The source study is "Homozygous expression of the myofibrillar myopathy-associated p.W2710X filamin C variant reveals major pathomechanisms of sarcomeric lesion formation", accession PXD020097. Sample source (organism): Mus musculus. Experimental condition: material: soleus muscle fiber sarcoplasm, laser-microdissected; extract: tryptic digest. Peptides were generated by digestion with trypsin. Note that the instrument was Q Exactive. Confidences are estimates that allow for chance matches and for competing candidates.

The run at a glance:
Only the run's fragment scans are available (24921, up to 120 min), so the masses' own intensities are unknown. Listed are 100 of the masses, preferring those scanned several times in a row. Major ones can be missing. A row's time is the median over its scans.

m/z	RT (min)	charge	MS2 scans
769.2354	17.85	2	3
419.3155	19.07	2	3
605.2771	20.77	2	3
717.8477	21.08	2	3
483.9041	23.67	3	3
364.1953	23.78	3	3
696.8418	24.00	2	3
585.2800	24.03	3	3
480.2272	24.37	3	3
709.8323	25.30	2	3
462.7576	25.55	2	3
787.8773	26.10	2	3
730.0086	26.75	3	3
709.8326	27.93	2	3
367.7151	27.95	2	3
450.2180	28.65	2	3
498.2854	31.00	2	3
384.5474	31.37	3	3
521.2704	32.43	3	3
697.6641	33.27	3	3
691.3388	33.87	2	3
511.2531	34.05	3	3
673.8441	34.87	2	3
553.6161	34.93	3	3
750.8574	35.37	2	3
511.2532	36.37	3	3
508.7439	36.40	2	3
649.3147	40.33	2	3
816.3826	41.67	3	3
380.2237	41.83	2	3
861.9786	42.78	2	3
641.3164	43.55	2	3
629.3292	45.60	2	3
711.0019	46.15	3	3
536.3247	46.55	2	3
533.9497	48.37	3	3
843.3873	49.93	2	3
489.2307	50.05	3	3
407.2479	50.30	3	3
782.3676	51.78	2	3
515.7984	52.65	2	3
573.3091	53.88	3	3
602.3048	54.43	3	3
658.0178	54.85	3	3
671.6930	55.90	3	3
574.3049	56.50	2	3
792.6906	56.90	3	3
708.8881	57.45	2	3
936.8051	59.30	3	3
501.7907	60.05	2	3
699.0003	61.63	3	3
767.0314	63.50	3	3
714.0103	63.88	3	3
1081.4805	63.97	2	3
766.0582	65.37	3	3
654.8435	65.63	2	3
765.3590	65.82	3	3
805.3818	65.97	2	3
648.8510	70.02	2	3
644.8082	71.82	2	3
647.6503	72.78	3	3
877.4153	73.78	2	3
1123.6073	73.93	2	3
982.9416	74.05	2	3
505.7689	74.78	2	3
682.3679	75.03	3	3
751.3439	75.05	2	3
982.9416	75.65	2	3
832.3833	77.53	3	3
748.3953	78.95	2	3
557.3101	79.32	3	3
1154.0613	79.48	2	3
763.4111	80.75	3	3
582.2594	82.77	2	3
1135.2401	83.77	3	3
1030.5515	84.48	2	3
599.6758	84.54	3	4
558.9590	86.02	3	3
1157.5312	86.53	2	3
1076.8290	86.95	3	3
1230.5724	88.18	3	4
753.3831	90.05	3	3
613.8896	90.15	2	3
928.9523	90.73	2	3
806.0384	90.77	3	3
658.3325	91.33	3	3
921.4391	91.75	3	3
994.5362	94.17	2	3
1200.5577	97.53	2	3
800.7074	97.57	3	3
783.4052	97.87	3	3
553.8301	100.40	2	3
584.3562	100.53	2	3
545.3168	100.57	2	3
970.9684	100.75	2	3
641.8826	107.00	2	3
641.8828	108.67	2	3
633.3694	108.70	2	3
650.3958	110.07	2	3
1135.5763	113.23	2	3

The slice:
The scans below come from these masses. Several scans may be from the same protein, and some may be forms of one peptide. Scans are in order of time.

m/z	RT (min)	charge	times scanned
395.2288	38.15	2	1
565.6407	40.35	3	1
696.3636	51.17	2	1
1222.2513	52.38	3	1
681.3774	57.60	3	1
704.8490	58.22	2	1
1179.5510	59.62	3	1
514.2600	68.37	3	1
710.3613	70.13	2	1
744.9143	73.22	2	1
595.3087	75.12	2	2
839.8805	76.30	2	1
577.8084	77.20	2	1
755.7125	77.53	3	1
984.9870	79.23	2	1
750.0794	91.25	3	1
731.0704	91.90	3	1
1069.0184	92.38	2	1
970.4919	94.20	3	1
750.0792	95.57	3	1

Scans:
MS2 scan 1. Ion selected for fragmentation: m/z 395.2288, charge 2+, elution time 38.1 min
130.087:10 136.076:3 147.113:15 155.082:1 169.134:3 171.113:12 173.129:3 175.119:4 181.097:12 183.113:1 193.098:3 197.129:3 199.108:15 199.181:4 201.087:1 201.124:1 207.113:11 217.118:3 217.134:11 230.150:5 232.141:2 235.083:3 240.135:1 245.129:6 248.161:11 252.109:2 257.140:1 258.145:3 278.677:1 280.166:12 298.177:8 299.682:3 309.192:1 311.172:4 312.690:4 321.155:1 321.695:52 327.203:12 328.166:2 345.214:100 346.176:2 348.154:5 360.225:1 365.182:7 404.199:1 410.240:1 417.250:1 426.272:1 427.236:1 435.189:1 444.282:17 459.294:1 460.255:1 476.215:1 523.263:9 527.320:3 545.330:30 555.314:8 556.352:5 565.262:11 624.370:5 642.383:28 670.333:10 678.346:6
Peptide call: FPTVPTK - firm
Source protein: Myomesin-1 (Myom1, Q62234)
Fragment ions:
y1 147.113
y2 248.161
y3 345.214
y4 444.282
y5 545.330
y6 642.383
y6²⁺ 321.695
b2 245.129
b3 346.176
y1-NH3 130.087
y2-H2O 230.150
y3-H2O 327.203
y4-H2O 426.272
y5-H2O 527.320
y6-H2O 624.370
y6-H2O²⁺ 312.690
b3-H2O 328.166
b4-H2O 427.236
a2 217.134
internal VP-CO 169.134
internal PT-CO 171.113
internal TV-CO 173.129
internal PT-H2O 181.097
internal TV-H2O 183.113
internal VP 197.129
internal PT 199.108
internal TV 201.124
internal PTV-H2O 280.166
internal PTV 298.177

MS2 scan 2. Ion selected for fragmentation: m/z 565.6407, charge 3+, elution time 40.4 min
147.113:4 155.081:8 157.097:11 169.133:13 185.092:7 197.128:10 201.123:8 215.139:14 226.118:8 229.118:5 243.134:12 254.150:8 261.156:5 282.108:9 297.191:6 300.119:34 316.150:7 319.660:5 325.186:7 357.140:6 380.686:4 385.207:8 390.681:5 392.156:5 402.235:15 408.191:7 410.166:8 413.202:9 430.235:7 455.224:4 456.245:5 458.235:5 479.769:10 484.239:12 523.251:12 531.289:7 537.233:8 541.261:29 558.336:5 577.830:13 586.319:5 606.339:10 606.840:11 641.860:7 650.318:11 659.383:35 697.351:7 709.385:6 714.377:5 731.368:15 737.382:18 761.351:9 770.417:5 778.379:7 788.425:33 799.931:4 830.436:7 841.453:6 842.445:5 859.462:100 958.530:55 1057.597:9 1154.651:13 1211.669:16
Peptide call: PSDLAGPVVAETRPGTK - firm
Source protein: Myomesin-1 (Myom1, Q62234)
Fragment ions:
y1 147.113
y4 402.235
y5 558.336
y6 659.383
y7 788.425
y8 859.462
y8²⁺ 430.235
y9 958.530
y9²⁺ 479.769
y10 1057.597
y11 1154.651
y11²⁺ 577.830
y12 1211.669
y12²⁺ 606.339
y13²⁺ 641.860
b2 185.092
b3 300.119
b4 413.202
b5 484.239
b6 541.261
b8 737.382
y4-NH3 385.207
y7-H2O 770.417
y8-H2O 841.453
b3-H2O 282.108
b6-H2O 523.251
a2 157.097
a5 456.245
a8 709.385
internal GP 155.081
internal PV-CO 169.133
internal PV 197.128
internal DL-CO 201.123
internal AGP 226.118
internal DL 229.118
internal GPV 254.150
internal SDL 316.150
internal AGPV 325.186
internal AETR 458.235
y12²⁺ isotope 606.840

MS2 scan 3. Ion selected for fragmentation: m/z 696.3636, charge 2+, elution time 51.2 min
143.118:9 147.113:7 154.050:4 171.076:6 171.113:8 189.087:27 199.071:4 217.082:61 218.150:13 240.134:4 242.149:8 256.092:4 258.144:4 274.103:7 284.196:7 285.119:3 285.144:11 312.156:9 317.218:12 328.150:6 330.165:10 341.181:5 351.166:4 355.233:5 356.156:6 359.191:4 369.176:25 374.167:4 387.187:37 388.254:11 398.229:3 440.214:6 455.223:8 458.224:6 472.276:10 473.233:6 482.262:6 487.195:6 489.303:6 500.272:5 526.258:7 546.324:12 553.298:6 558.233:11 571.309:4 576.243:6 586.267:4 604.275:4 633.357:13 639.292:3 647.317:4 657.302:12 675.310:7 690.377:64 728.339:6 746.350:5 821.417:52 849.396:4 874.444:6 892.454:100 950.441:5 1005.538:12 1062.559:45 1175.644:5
Peptide call: SEIGIAMGSGTAVAK - firm
Source protein: Sarcoplasmic/endoplasmic reticulum calcium ATPase 2 (Atp2a2, O55143)
Fragment ions:
y1 147.113
y2 218.150
y3 317.218
y4 388.254
y5 489.303
y6 546.324
y7 633.357
y8 690.377
y9 821.417
y10 892.454
y11 1005.538
y12 1062.559
y13 1175.644
b2 217.082
b3 330.165
b4 387.187
b5 500.272
b6 571.309
y5-NH3 472.276
y10-H2O 874.444
b2-H2O 199.071
b3-H2O 312.156
b4-H2O 369.176
b5-H2O 482.262
b6-H2O 553.298
a2 189.087
a4 359.191
internal IG-CO 143.118
internal IG 171.113
internal GIA 242.149
internal IGI 284.196
internal IGIA 355.233

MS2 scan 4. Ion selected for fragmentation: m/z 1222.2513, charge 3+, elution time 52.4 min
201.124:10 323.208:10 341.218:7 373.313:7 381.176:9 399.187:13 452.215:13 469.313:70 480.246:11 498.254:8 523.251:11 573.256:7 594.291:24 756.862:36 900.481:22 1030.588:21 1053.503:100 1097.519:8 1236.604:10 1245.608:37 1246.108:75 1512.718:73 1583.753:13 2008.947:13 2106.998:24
Peptide call: EVSTVSESVQEPLSSPPQEAAPEEEQSQSEPPKK - tentative
Source protein: Myomesin-1 (Myom1, Q62234), if the peptide is right
Fragment ions:
y4 469.313
y8 900.481
y13 1512.718
y13²⁺ 756.862
y14 1583.753
y18 2008.947
y19²⁺ 1053.503
y23²⁺ 1245.608
y23-H2O²⁺ 1236.604
b4-H2O 399.187
b5-H2O 498.254
a2 201.124
internal PPK 323.208
internal PPQE 452.215
internal PPQEA 523.251
internal PPQEAA 594.291
y23²⁺ isotope 1246.108

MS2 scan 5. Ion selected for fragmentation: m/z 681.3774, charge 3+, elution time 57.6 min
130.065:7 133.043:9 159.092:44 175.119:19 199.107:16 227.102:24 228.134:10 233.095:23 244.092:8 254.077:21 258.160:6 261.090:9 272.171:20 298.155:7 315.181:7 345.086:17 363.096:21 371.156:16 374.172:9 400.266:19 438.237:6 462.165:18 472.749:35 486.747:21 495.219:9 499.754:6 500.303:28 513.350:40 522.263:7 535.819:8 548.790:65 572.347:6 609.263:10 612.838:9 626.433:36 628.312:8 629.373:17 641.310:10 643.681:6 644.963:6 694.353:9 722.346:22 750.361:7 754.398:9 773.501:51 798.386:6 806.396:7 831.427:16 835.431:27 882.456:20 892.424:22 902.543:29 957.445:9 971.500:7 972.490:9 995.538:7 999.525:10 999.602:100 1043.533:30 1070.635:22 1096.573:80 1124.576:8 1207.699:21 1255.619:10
Peptide call: LNEDHLLHAPEFIIKPR - firm
Source protein: Myomesin-1 (Myom1, Q62234)
Fragment ions:
y1 175.119
y2 272.171
y3 400.266
y4 513.350
y5 626.433
y6 773.501
y7 902.543
y8 999.602
y8²⁺ 500.303
y9 1070.635
y9²⁺ 535.819
y10 1207.699
y16³⁺ 643.681
b2 228.134
b5 609.263
b6 722.346
b7 835.431
b8 972.490
b8²⁺ 486.747
b9 1043.533
b9²⁺ 522.263
a6 694.353
internal PE-CO 199.107
internal PE 227.102
internal NE 244.092
internal PEF 374.172
internal EDHL 495.219

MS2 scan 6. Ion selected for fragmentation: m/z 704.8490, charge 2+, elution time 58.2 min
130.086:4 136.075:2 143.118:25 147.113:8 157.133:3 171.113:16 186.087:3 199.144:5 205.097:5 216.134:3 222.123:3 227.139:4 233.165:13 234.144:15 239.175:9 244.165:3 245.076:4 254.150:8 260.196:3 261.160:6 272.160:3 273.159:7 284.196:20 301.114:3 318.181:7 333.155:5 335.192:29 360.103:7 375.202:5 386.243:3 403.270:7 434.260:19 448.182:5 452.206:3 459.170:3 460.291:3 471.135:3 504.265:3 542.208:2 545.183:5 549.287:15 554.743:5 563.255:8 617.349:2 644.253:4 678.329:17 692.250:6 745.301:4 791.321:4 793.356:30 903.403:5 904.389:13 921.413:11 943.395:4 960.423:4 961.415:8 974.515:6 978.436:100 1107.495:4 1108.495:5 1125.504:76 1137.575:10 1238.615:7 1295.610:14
Peptide call: IGIFGQDEDVTSK - firm
Source protein: Sarcoplasmic/endoplasmic reticulum calcium ATPase 2 (Atp2a2, O55143)
Fragment ions:
y1 147.113
y2 234.144
y3 335.192
y4 434.260
y5 549.287
y6 678.329
y7 793.356
y8 921.413
y9 978.436
y10 1125.504
y10²⁺ 563.255
y12 1295.610
b2 171.113
b3 284.196
y1-NH3 130.086
y2-H2O 216.134
y8-H2O 903.403
y8-NH3 904.389
y8-H2O²⁺ 452.206
y9-H2O 960.423
y9-NH3 961.415
y10-H2O 1107.495
y10-NH3²⁺ 554.743
a2 143.118
internal GQ 186.087
internal FG 205.097
internal IF-CO 233.165
internal DE 245.076
internal IF 261.160
internal GQD 301.114
internal GIF 318.181
internal FGQ 333.155
internal DED 360.103
internal GIFG 375.202
internal FGQD 448.182
internal DEDV 459.170
y10-H2O isotope 1108.495

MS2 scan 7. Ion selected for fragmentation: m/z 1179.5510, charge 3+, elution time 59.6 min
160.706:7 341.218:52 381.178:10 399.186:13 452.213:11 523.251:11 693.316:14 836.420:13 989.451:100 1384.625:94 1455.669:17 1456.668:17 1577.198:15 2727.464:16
Peptide call: EVSTVSESVQEPLSSPPQEAAPEEEQSQSEPPK - tentative
Source protein: Myomesin-1 (Myom1, Q62234), if the peptide is right
Fragment ions:
y3 341.218
y12 1384.625
y13 1455.669
y18²⁺ 989.451
b4-H2O 399.186
internal PPQE 452.213
internal PPQEA 523.251
y13 isotope 1456.668

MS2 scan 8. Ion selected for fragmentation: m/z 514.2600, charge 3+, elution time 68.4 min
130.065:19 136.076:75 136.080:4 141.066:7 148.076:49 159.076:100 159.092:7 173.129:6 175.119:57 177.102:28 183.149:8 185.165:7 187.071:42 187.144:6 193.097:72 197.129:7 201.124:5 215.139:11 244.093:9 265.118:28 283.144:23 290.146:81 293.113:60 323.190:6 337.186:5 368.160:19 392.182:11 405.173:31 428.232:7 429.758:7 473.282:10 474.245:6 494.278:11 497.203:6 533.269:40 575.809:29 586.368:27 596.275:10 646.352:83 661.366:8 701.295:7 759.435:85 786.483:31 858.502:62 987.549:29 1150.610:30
Peptide call: DAGFYEVILKDDR - firm
Source protein: Myomesin-1 (Myom1, Q62234)
Fragment ions:
y1 175.119
y2 290.146
y3 405.173
y4 533.269
y5 646.352
y6 759.435
y7 858.502
y7²⁺ 429.758
y8 987.549
y8²⁺ 494.278
y9 1150.610
y9²⁺ 575.809
b2 187.071
b3 244.093
a2 159.076
internal YE-CO 265.118
internal YE 293.113
internal GFY 368.160
internal YEV 392.182
internal GFYE 497.203
immonium Y 136.076

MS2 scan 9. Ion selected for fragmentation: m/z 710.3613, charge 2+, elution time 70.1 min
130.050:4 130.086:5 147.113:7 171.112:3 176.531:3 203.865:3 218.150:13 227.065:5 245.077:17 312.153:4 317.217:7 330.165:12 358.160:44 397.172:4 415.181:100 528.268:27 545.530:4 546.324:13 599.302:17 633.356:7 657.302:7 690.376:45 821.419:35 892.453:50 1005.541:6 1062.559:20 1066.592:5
Against scan 3, the neutral mass is about 28.00 Da heavier. Shared peaks include scan 3's y3, y6, y7, y8, y9, y10, y11 and y12. Moved by the same mass: scan 3's b2 to 245.077, b3 to 358.160, b4 to 415.181, b5 to 528.268, b6 to 599.302.
Peptide call: [Formyl]-SEIGIAMGSGTAVAK - good
Source protein: Sarcoplasmic/endoplasmic reticulum calcium ATPase 2 (Atp2a2, O55143)
Fragment ions:
y1 147.113
y2 218.150
y3 317.217
y6 546.324
y7 633.356
y8 690.376
y9 821.419
y10 892.453
y11 1005.541
y12 1062.559
b2 245.077
b3 358.160
b4 415.181
b5 528.268
b6 599.302
y1-NH3 130.086
b2-H2O 227.065
b4-H2O 397.172
a3 330.165
internal IG 171.112

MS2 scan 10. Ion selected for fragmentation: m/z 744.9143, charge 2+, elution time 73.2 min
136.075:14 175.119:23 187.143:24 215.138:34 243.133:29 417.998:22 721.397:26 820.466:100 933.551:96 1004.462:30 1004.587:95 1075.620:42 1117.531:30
Peptide call: GLNEAAIVNK[Formyl]YLR - good
Source protein: Myomesin-1 (Myom1, Q62234)
Fragment ions:
y1 175.119
y5 721.397
y6 820.466
y7 933.551
y8 1004.587
y9 1075.620
immonium Y 136.075

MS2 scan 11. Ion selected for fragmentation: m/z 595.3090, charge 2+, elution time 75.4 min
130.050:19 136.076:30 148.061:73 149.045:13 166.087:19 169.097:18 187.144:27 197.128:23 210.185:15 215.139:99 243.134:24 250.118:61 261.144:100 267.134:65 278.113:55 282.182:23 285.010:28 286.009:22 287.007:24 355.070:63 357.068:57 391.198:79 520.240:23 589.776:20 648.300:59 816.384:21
Peptide call: NYLEQPAILE - firm
Source protein: a variant or close relative of Sarcoplasmic/endoplasmic reticulum calcium ATPase 2 (Atp2a2, O55143)
Fragment ions:
y1 148.061
y2 261.144
b2 278.113
b3 391.198
b4 520.240
b5 648.300
b7 816.384
y1-H2O 130.050
y2-H2O 243.134
a2 250.118
internal PA 169.097
internal PAI 282.182
immonium Y 136.076

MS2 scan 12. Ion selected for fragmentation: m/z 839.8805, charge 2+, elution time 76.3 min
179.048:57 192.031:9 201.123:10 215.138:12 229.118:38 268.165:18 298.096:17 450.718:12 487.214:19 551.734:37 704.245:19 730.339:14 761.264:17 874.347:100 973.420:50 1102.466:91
Peptide call: C[Carbamidomethyl]HQYDGLVELATIC[Carbamidomethyl] - firm
Source protein: Sarcoplasmic/endoplasmic reticulum calcium ATPase 2 (Atp2a2, O55143)
Fragment ions:
y1 179.048
b2 298.096
b5 704.245
b6 761.264
b7 874.347
b8 973.420
b8²⁺ 487.214
b9 1102.466
b9²⁺ 551.734
internal VE-CO 201.123
internal TI 215.138
internal VE 229.118

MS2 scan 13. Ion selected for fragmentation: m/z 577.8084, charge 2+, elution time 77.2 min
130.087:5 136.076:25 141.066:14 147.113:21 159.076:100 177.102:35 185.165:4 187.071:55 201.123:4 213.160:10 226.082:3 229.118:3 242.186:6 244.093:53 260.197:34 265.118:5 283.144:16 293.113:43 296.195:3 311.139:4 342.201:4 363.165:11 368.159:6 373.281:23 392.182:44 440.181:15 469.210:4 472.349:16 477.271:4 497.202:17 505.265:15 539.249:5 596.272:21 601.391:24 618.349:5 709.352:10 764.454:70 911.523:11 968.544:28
Compared with scan 8, this peptide measures about 386.16 Da lighter. The peaks in common include scan 8's b2 and b3. Shifted by that mass: that scan's y4 to 147.113 (y1 here), y5 to 260.197 (y2 here), y6 to 373.281 (y3 here), y7 to 472.349 (y4 here), y8 to 601.391 (y5 here).
Peptide call: DAGFYEVILK - firm
Source protein: Myomesin-1 (Myom1, Q62234)
Fragment ions:
y1 147.113
y2 260.197
y3 373.281
y4 472.349
y5 601.391
y6 764.454
y7 911.523
y8 968.544
b2 187.071
b3 244.093
y1-NH3 130.087
y2-H2O 242.186
b3-H2O 226.082
a2 159.076
internal VI-CO 185.165
internal EV-CO 201.123
internal VI 213.160
internal EV 229.118
internal YE-CO 265.118
internal FY-CO 283.144
internal YE 293.113
internal FY 311.139
internal EVI 342.201
internal GFY 368.159
internal YEV 392.182
internal FYE 440.181
internal GFYE 497.202
internal YEVI 505.265
internal FYEV 539.249
immonium Y 136.076

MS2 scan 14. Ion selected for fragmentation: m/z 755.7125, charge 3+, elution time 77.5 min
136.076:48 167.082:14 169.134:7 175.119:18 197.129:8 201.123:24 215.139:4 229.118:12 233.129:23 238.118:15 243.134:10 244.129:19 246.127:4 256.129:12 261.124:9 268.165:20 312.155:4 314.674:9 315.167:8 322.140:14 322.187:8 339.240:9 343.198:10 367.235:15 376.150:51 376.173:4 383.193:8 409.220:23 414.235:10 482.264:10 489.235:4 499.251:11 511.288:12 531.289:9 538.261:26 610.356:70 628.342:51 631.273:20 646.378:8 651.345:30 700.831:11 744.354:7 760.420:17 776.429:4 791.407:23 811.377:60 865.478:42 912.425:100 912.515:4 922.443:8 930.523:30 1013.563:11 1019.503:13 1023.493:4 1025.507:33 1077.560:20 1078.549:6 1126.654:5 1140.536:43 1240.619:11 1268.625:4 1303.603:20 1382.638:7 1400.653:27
Peptide call: KDPVAVPSAPYDITC[Carbamidomethyl]LESFR - firm
Source protein: Myomesin-1 (Myom1, Q62234)
Fragment ions:
y1 175.119
y2 322.187
y3 409.220
y4 538.261
y5 651.345
y6 811.377
y7 912.425
y8 1025.507
y9 1140.536
y10 1303.603
y11 1400.653
y11²⁺ 700.831
b2 244.129
b5 511.288
b6 610.356
b9 865.478
b12 1240.619
y4-NH3²⁺ 261.124
y11-H2O 1382.638
b8-H2O 776.429
internal PV-CO 169.134
internal PV 197.129
internal DI-CO 201.123
internal IT 215.139
internal DI 229.118
internal PSA-H2O 238.118
internal LE 243.134
internal PSA 256.129
internal PVA 268.165
internal DPV 312.155
internal PVAV 367.235
internal PYD 376.150
internal DPVA 383.193
internal PYDI 489.235
internal PSAPYD 631.273
immonium Y 136.076
Probable second peptide in the scan: SAYLM[Oxidation]GLNSADLLK, 2+, precursor 756.39. Ions: b3 322.140, y6 646.378, y7 760.420, y9 930.523, y10 1077.560

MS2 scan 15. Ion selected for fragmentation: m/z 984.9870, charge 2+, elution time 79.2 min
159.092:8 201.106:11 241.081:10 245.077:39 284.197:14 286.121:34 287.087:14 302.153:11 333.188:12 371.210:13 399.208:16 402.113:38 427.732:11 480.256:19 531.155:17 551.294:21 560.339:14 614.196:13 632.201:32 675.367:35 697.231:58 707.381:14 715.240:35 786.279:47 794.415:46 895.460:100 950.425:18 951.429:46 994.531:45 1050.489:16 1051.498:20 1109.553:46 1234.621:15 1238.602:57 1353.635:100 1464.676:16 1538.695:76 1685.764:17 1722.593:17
Compared with scan 6, this peptide measures about 560.28 Da heavier. Recurring here: scan 6's b3. Shifted by that mass: scan 6's y1 to 707.381 (y6 here), y2 to 794.415 (y7 here), y3 to 895.460 (y8 here), y4 to 994.531 (y9 here), y5 to 1109.553 (y10 here).
Peptide call: IGIFGQDEDVTSK[Formyl]AFTGR - good
Source protein: Sarcoplasmic/endoplasmic reticulum calcium ATPase 2 (Atp2a2, O55143)
Fragment ions:
y3 333.188
y4 480.256
y5 551.294
y6 707.381
y7 794.415
y8 895.460
y9 994.531
y10 1109.553
y11 1238.602
y12 1353.635
y14 1538.695
y15 1685.764
b3 284.197
y13-NH3 1464.676
internal DE 245.077

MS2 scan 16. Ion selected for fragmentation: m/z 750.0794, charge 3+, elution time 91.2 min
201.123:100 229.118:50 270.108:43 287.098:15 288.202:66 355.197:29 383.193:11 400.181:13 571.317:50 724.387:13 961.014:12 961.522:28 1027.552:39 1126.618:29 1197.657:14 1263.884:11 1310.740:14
Peptide call: DIVPGDIVEIAVGDK[Carbamidomethyl]VPADIR - speculative; else DIVPGDIVEIAVGD[Carbamidomethyl]KVPADIR - speculative
Too few site-determining ions to place the modification firmly.
Source protein: Sarcoplasmic/endoplasmic reticulum calcium ATPase 2 (Atp2a2, O55143), if the peptide is right
Fragment ions under the best match:
y2 288.202
y5 571.317
y9 1027.552
y10 1126.618
y11 1197.657
y12 1310.740
y18²⁺ 961.014
b2 229.118
a2 201.123
internal PGD 270.108
internal PGDI 383.193
y18²⁺ isotope 961.522

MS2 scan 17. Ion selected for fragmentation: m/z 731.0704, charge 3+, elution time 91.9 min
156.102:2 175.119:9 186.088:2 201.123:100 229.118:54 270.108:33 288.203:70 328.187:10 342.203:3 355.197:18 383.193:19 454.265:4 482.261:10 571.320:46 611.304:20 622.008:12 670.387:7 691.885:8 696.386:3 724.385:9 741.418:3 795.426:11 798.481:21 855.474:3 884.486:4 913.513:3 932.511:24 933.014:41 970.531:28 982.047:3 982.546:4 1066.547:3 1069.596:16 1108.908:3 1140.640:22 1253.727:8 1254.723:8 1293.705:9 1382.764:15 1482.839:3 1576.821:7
Peptide call: DIVPGDIVEIAVGDKVPADIR - firm
Source protein: Sarcoplasmic/endoplasmic reticulum calcium ATPase 2 (Atp2a2, O55143)
Fragment ions:
y1 175.119
y2 288.203
y5 571.320
y6 670.387
y7 798.481
y8 913.513
y9 970.531
y10 1069.596
y11 1140.640
y12 1253.727
y13 1382.764
y13²⁺ 691.885
y14²⁺ 741.418
y16²⁺ 855.474
y18²⁺ 932.511
y18³⁺ 622.008
y19²⁺ 982.047
b2 229.118
b3 328.187
b5 482.261
a2 201.123
a5 454.265
internal PGD 270.108
internal IVE 342.203
internal PGDI 383.193
internal PGDIVE 611.304
y18²⁺ isotope 933.014
y19²⁺ isotope 982.546
y12 isotope 1254.723

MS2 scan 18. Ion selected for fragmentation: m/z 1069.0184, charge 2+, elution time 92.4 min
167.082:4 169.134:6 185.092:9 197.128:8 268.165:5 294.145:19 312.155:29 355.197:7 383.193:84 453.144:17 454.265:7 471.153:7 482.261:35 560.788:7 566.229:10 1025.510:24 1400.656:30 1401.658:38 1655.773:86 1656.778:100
Relative to scan 14, this peptide measures about 128.09 Da lighter. The peaks in common include that scan's y8 and y11. Shifted by that mass: that scan's b5 to 383.193 (b4 here), b6 to 482.261 (b5 here).
Peptide call: DPVAVPSAPYDITC[Carbamidomethyl]LESFR - good
Source protein: Myomesin-1 (Myom1, Q62234)
Fragment ions:
y8 1025.510
y11 1400.656
y14 1655.773
b3 312.155
b4 383.193
b5 482.261
b3-H2O 294.145
a2 185.092
a4 355.197
a5 454.265
internal PV-CO 169.134
internal PV 197.128
internal PVA 268.165
y11 isotope 1401.658
y14 isotope 1656.778

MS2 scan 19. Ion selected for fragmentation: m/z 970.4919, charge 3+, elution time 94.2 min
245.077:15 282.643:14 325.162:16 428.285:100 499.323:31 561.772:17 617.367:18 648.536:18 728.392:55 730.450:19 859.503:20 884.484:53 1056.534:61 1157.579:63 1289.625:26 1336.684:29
Peptide call: KIVEFLQSFDEITAMTGDGVNDAPALK - good
Source protein: Sarcoplasmic/endoplasmic reticulum calcium ATPase 2 (Atp2a2, O55143)
Fragment ions:
y4 428.285
y5 499.323
y7 728.392
y9 884.484
y11 1056.534
y12 1157.579
b5 617.367
b6 730.450
b11 1336.684
internal DE 245.077

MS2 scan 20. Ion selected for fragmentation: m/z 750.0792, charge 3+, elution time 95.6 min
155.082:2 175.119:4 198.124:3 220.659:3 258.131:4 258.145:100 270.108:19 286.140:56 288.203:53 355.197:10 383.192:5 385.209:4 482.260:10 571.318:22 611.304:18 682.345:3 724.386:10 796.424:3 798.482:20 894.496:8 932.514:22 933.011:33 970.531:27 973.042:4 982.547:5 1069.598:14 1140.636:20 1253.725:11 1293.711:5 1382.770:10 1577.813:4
Compared with scan 17, the neutral mass is about 57.03 Da heavier. The peaks in common include that scan's y5, y7, y9, y10, y11, y12, y13 and y18²⁺. Moved by the same mass: scan 17's b2 to 286.140, b3 to 385.209.
Peptide call: [Carbamidomethyl]-DIVPGDIVEIAVGDKVPADIR - fair; else D[Carbamidomethyl]IVPGDIVEIAVGDKVPADIR - speculative
Too few site-determining ions to place the modification firmly.
Source protein: Sarcoplasmic/endoplasmic reticulum calcium ATPase 2 (Atp2a2, O55143), if the peptide is right
Fragment ions under the best match:
y1 175.119
y2 288.203
y5 571.318
y7 798.482
y9 970.531
y10 1069.598
y11 1140.636
y12 1253.725
y13 1382.770
y18²⁺ 932.514
b2 286.140
b3 385.209
b4 482.260
y19-H2O²⁺ 973.042
a2 258.145
internal PG 155.082
internal PGD 270.108
internal PGDI 383.192
internal PGDIVE 611.304
y18²⁺ isotope 933.011

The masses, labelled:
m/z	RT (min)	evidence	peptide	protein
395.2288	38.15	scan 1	FPTVPTK	Myom1
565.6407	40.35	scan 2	PSDLAGPVVAETRPGTK	Myom1
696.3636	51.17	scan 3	SEIGIAMGSGTAVAK	Atp2a2
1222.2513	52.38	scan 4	EVSTVSESVQEPLSSPPQEAAPEEEQSQSEPPKK (uncertain)	Myom1, if the peptide is right
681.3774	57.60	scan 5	LNEDHLLHAPEFIIKPR	Myom1
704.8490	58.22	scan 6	IGIFGQDEDVTSK	Atp2a2
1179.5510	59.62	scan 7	EVSTVSESVQEPLSSPPQEAAPEEEQSQSEPPK (uncertain)	Myom1, if the peptide is right
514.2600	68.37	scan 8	DAGFYEVILKDDR	Myom1
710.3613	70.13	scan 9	[Formyl]-SEIGIAMGSGTAVAK	Atp2a2
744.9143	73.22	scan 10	GLNEAAIVNK[Formyl]YLR	Myom1
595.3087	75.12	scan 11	NYLEQPAILE	a variant or close relative of Atp2a2
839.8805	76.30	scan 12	C[Carbamidomethyl]HQYDGLVELATIC[Carbamidomethyl]	Atp2a2
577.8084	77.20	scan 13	DAGFYEVILK	Myom1
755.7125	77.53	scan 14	KDPVAVPSAPYDITC[Carbamidomethyl]LESFR	Myom1
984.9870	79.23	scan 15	IGIFGQDEDVTSK[Formyl]AFTGR	Atp2a2
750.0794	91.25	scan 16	DIVPGDIVEIAVGDK[Carbamidomethyl]VPADIR (only a guess)	Atp2a2, if the peptide is right
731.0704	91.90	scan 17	DIVPGDIVEIAVGDKVPADIR	Atp2a2
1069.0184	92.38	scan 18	DPVAVPSAPYDITC[Carbamidomethyl]LESFR	Myom1
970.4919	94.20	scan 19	KIVEFLQSFDEITAMTGDGVNDAPALK	Atp2a2
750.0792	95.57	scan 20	[Carbamidomethyl]-DIVPGDIVEIAVGDKVPADIR (uncertain)	Atp2a2, if the peptide is right

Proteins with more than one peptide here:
- Scans 1, 2, 5, 8, 10, 13, 14 and 18: 8 peptides of Myomesin-1 (Myom1, Q62234). These scans cover residues 249-265, 910-929, 1071-1083, 1108-1124, 1223-1229 and 1404-1416 of its 1667 residues. Scans 4 and 7 may belong here too.
- Scans 3, 6, 9, 11, 12, 15, 17 and 19: 7 peptides of Sarcoplasmic/endoplasmic reticulum calcium ATPase 2 (Atp2a2, O55143) or of its close relatives. Scans 16 and 20 may belong here too.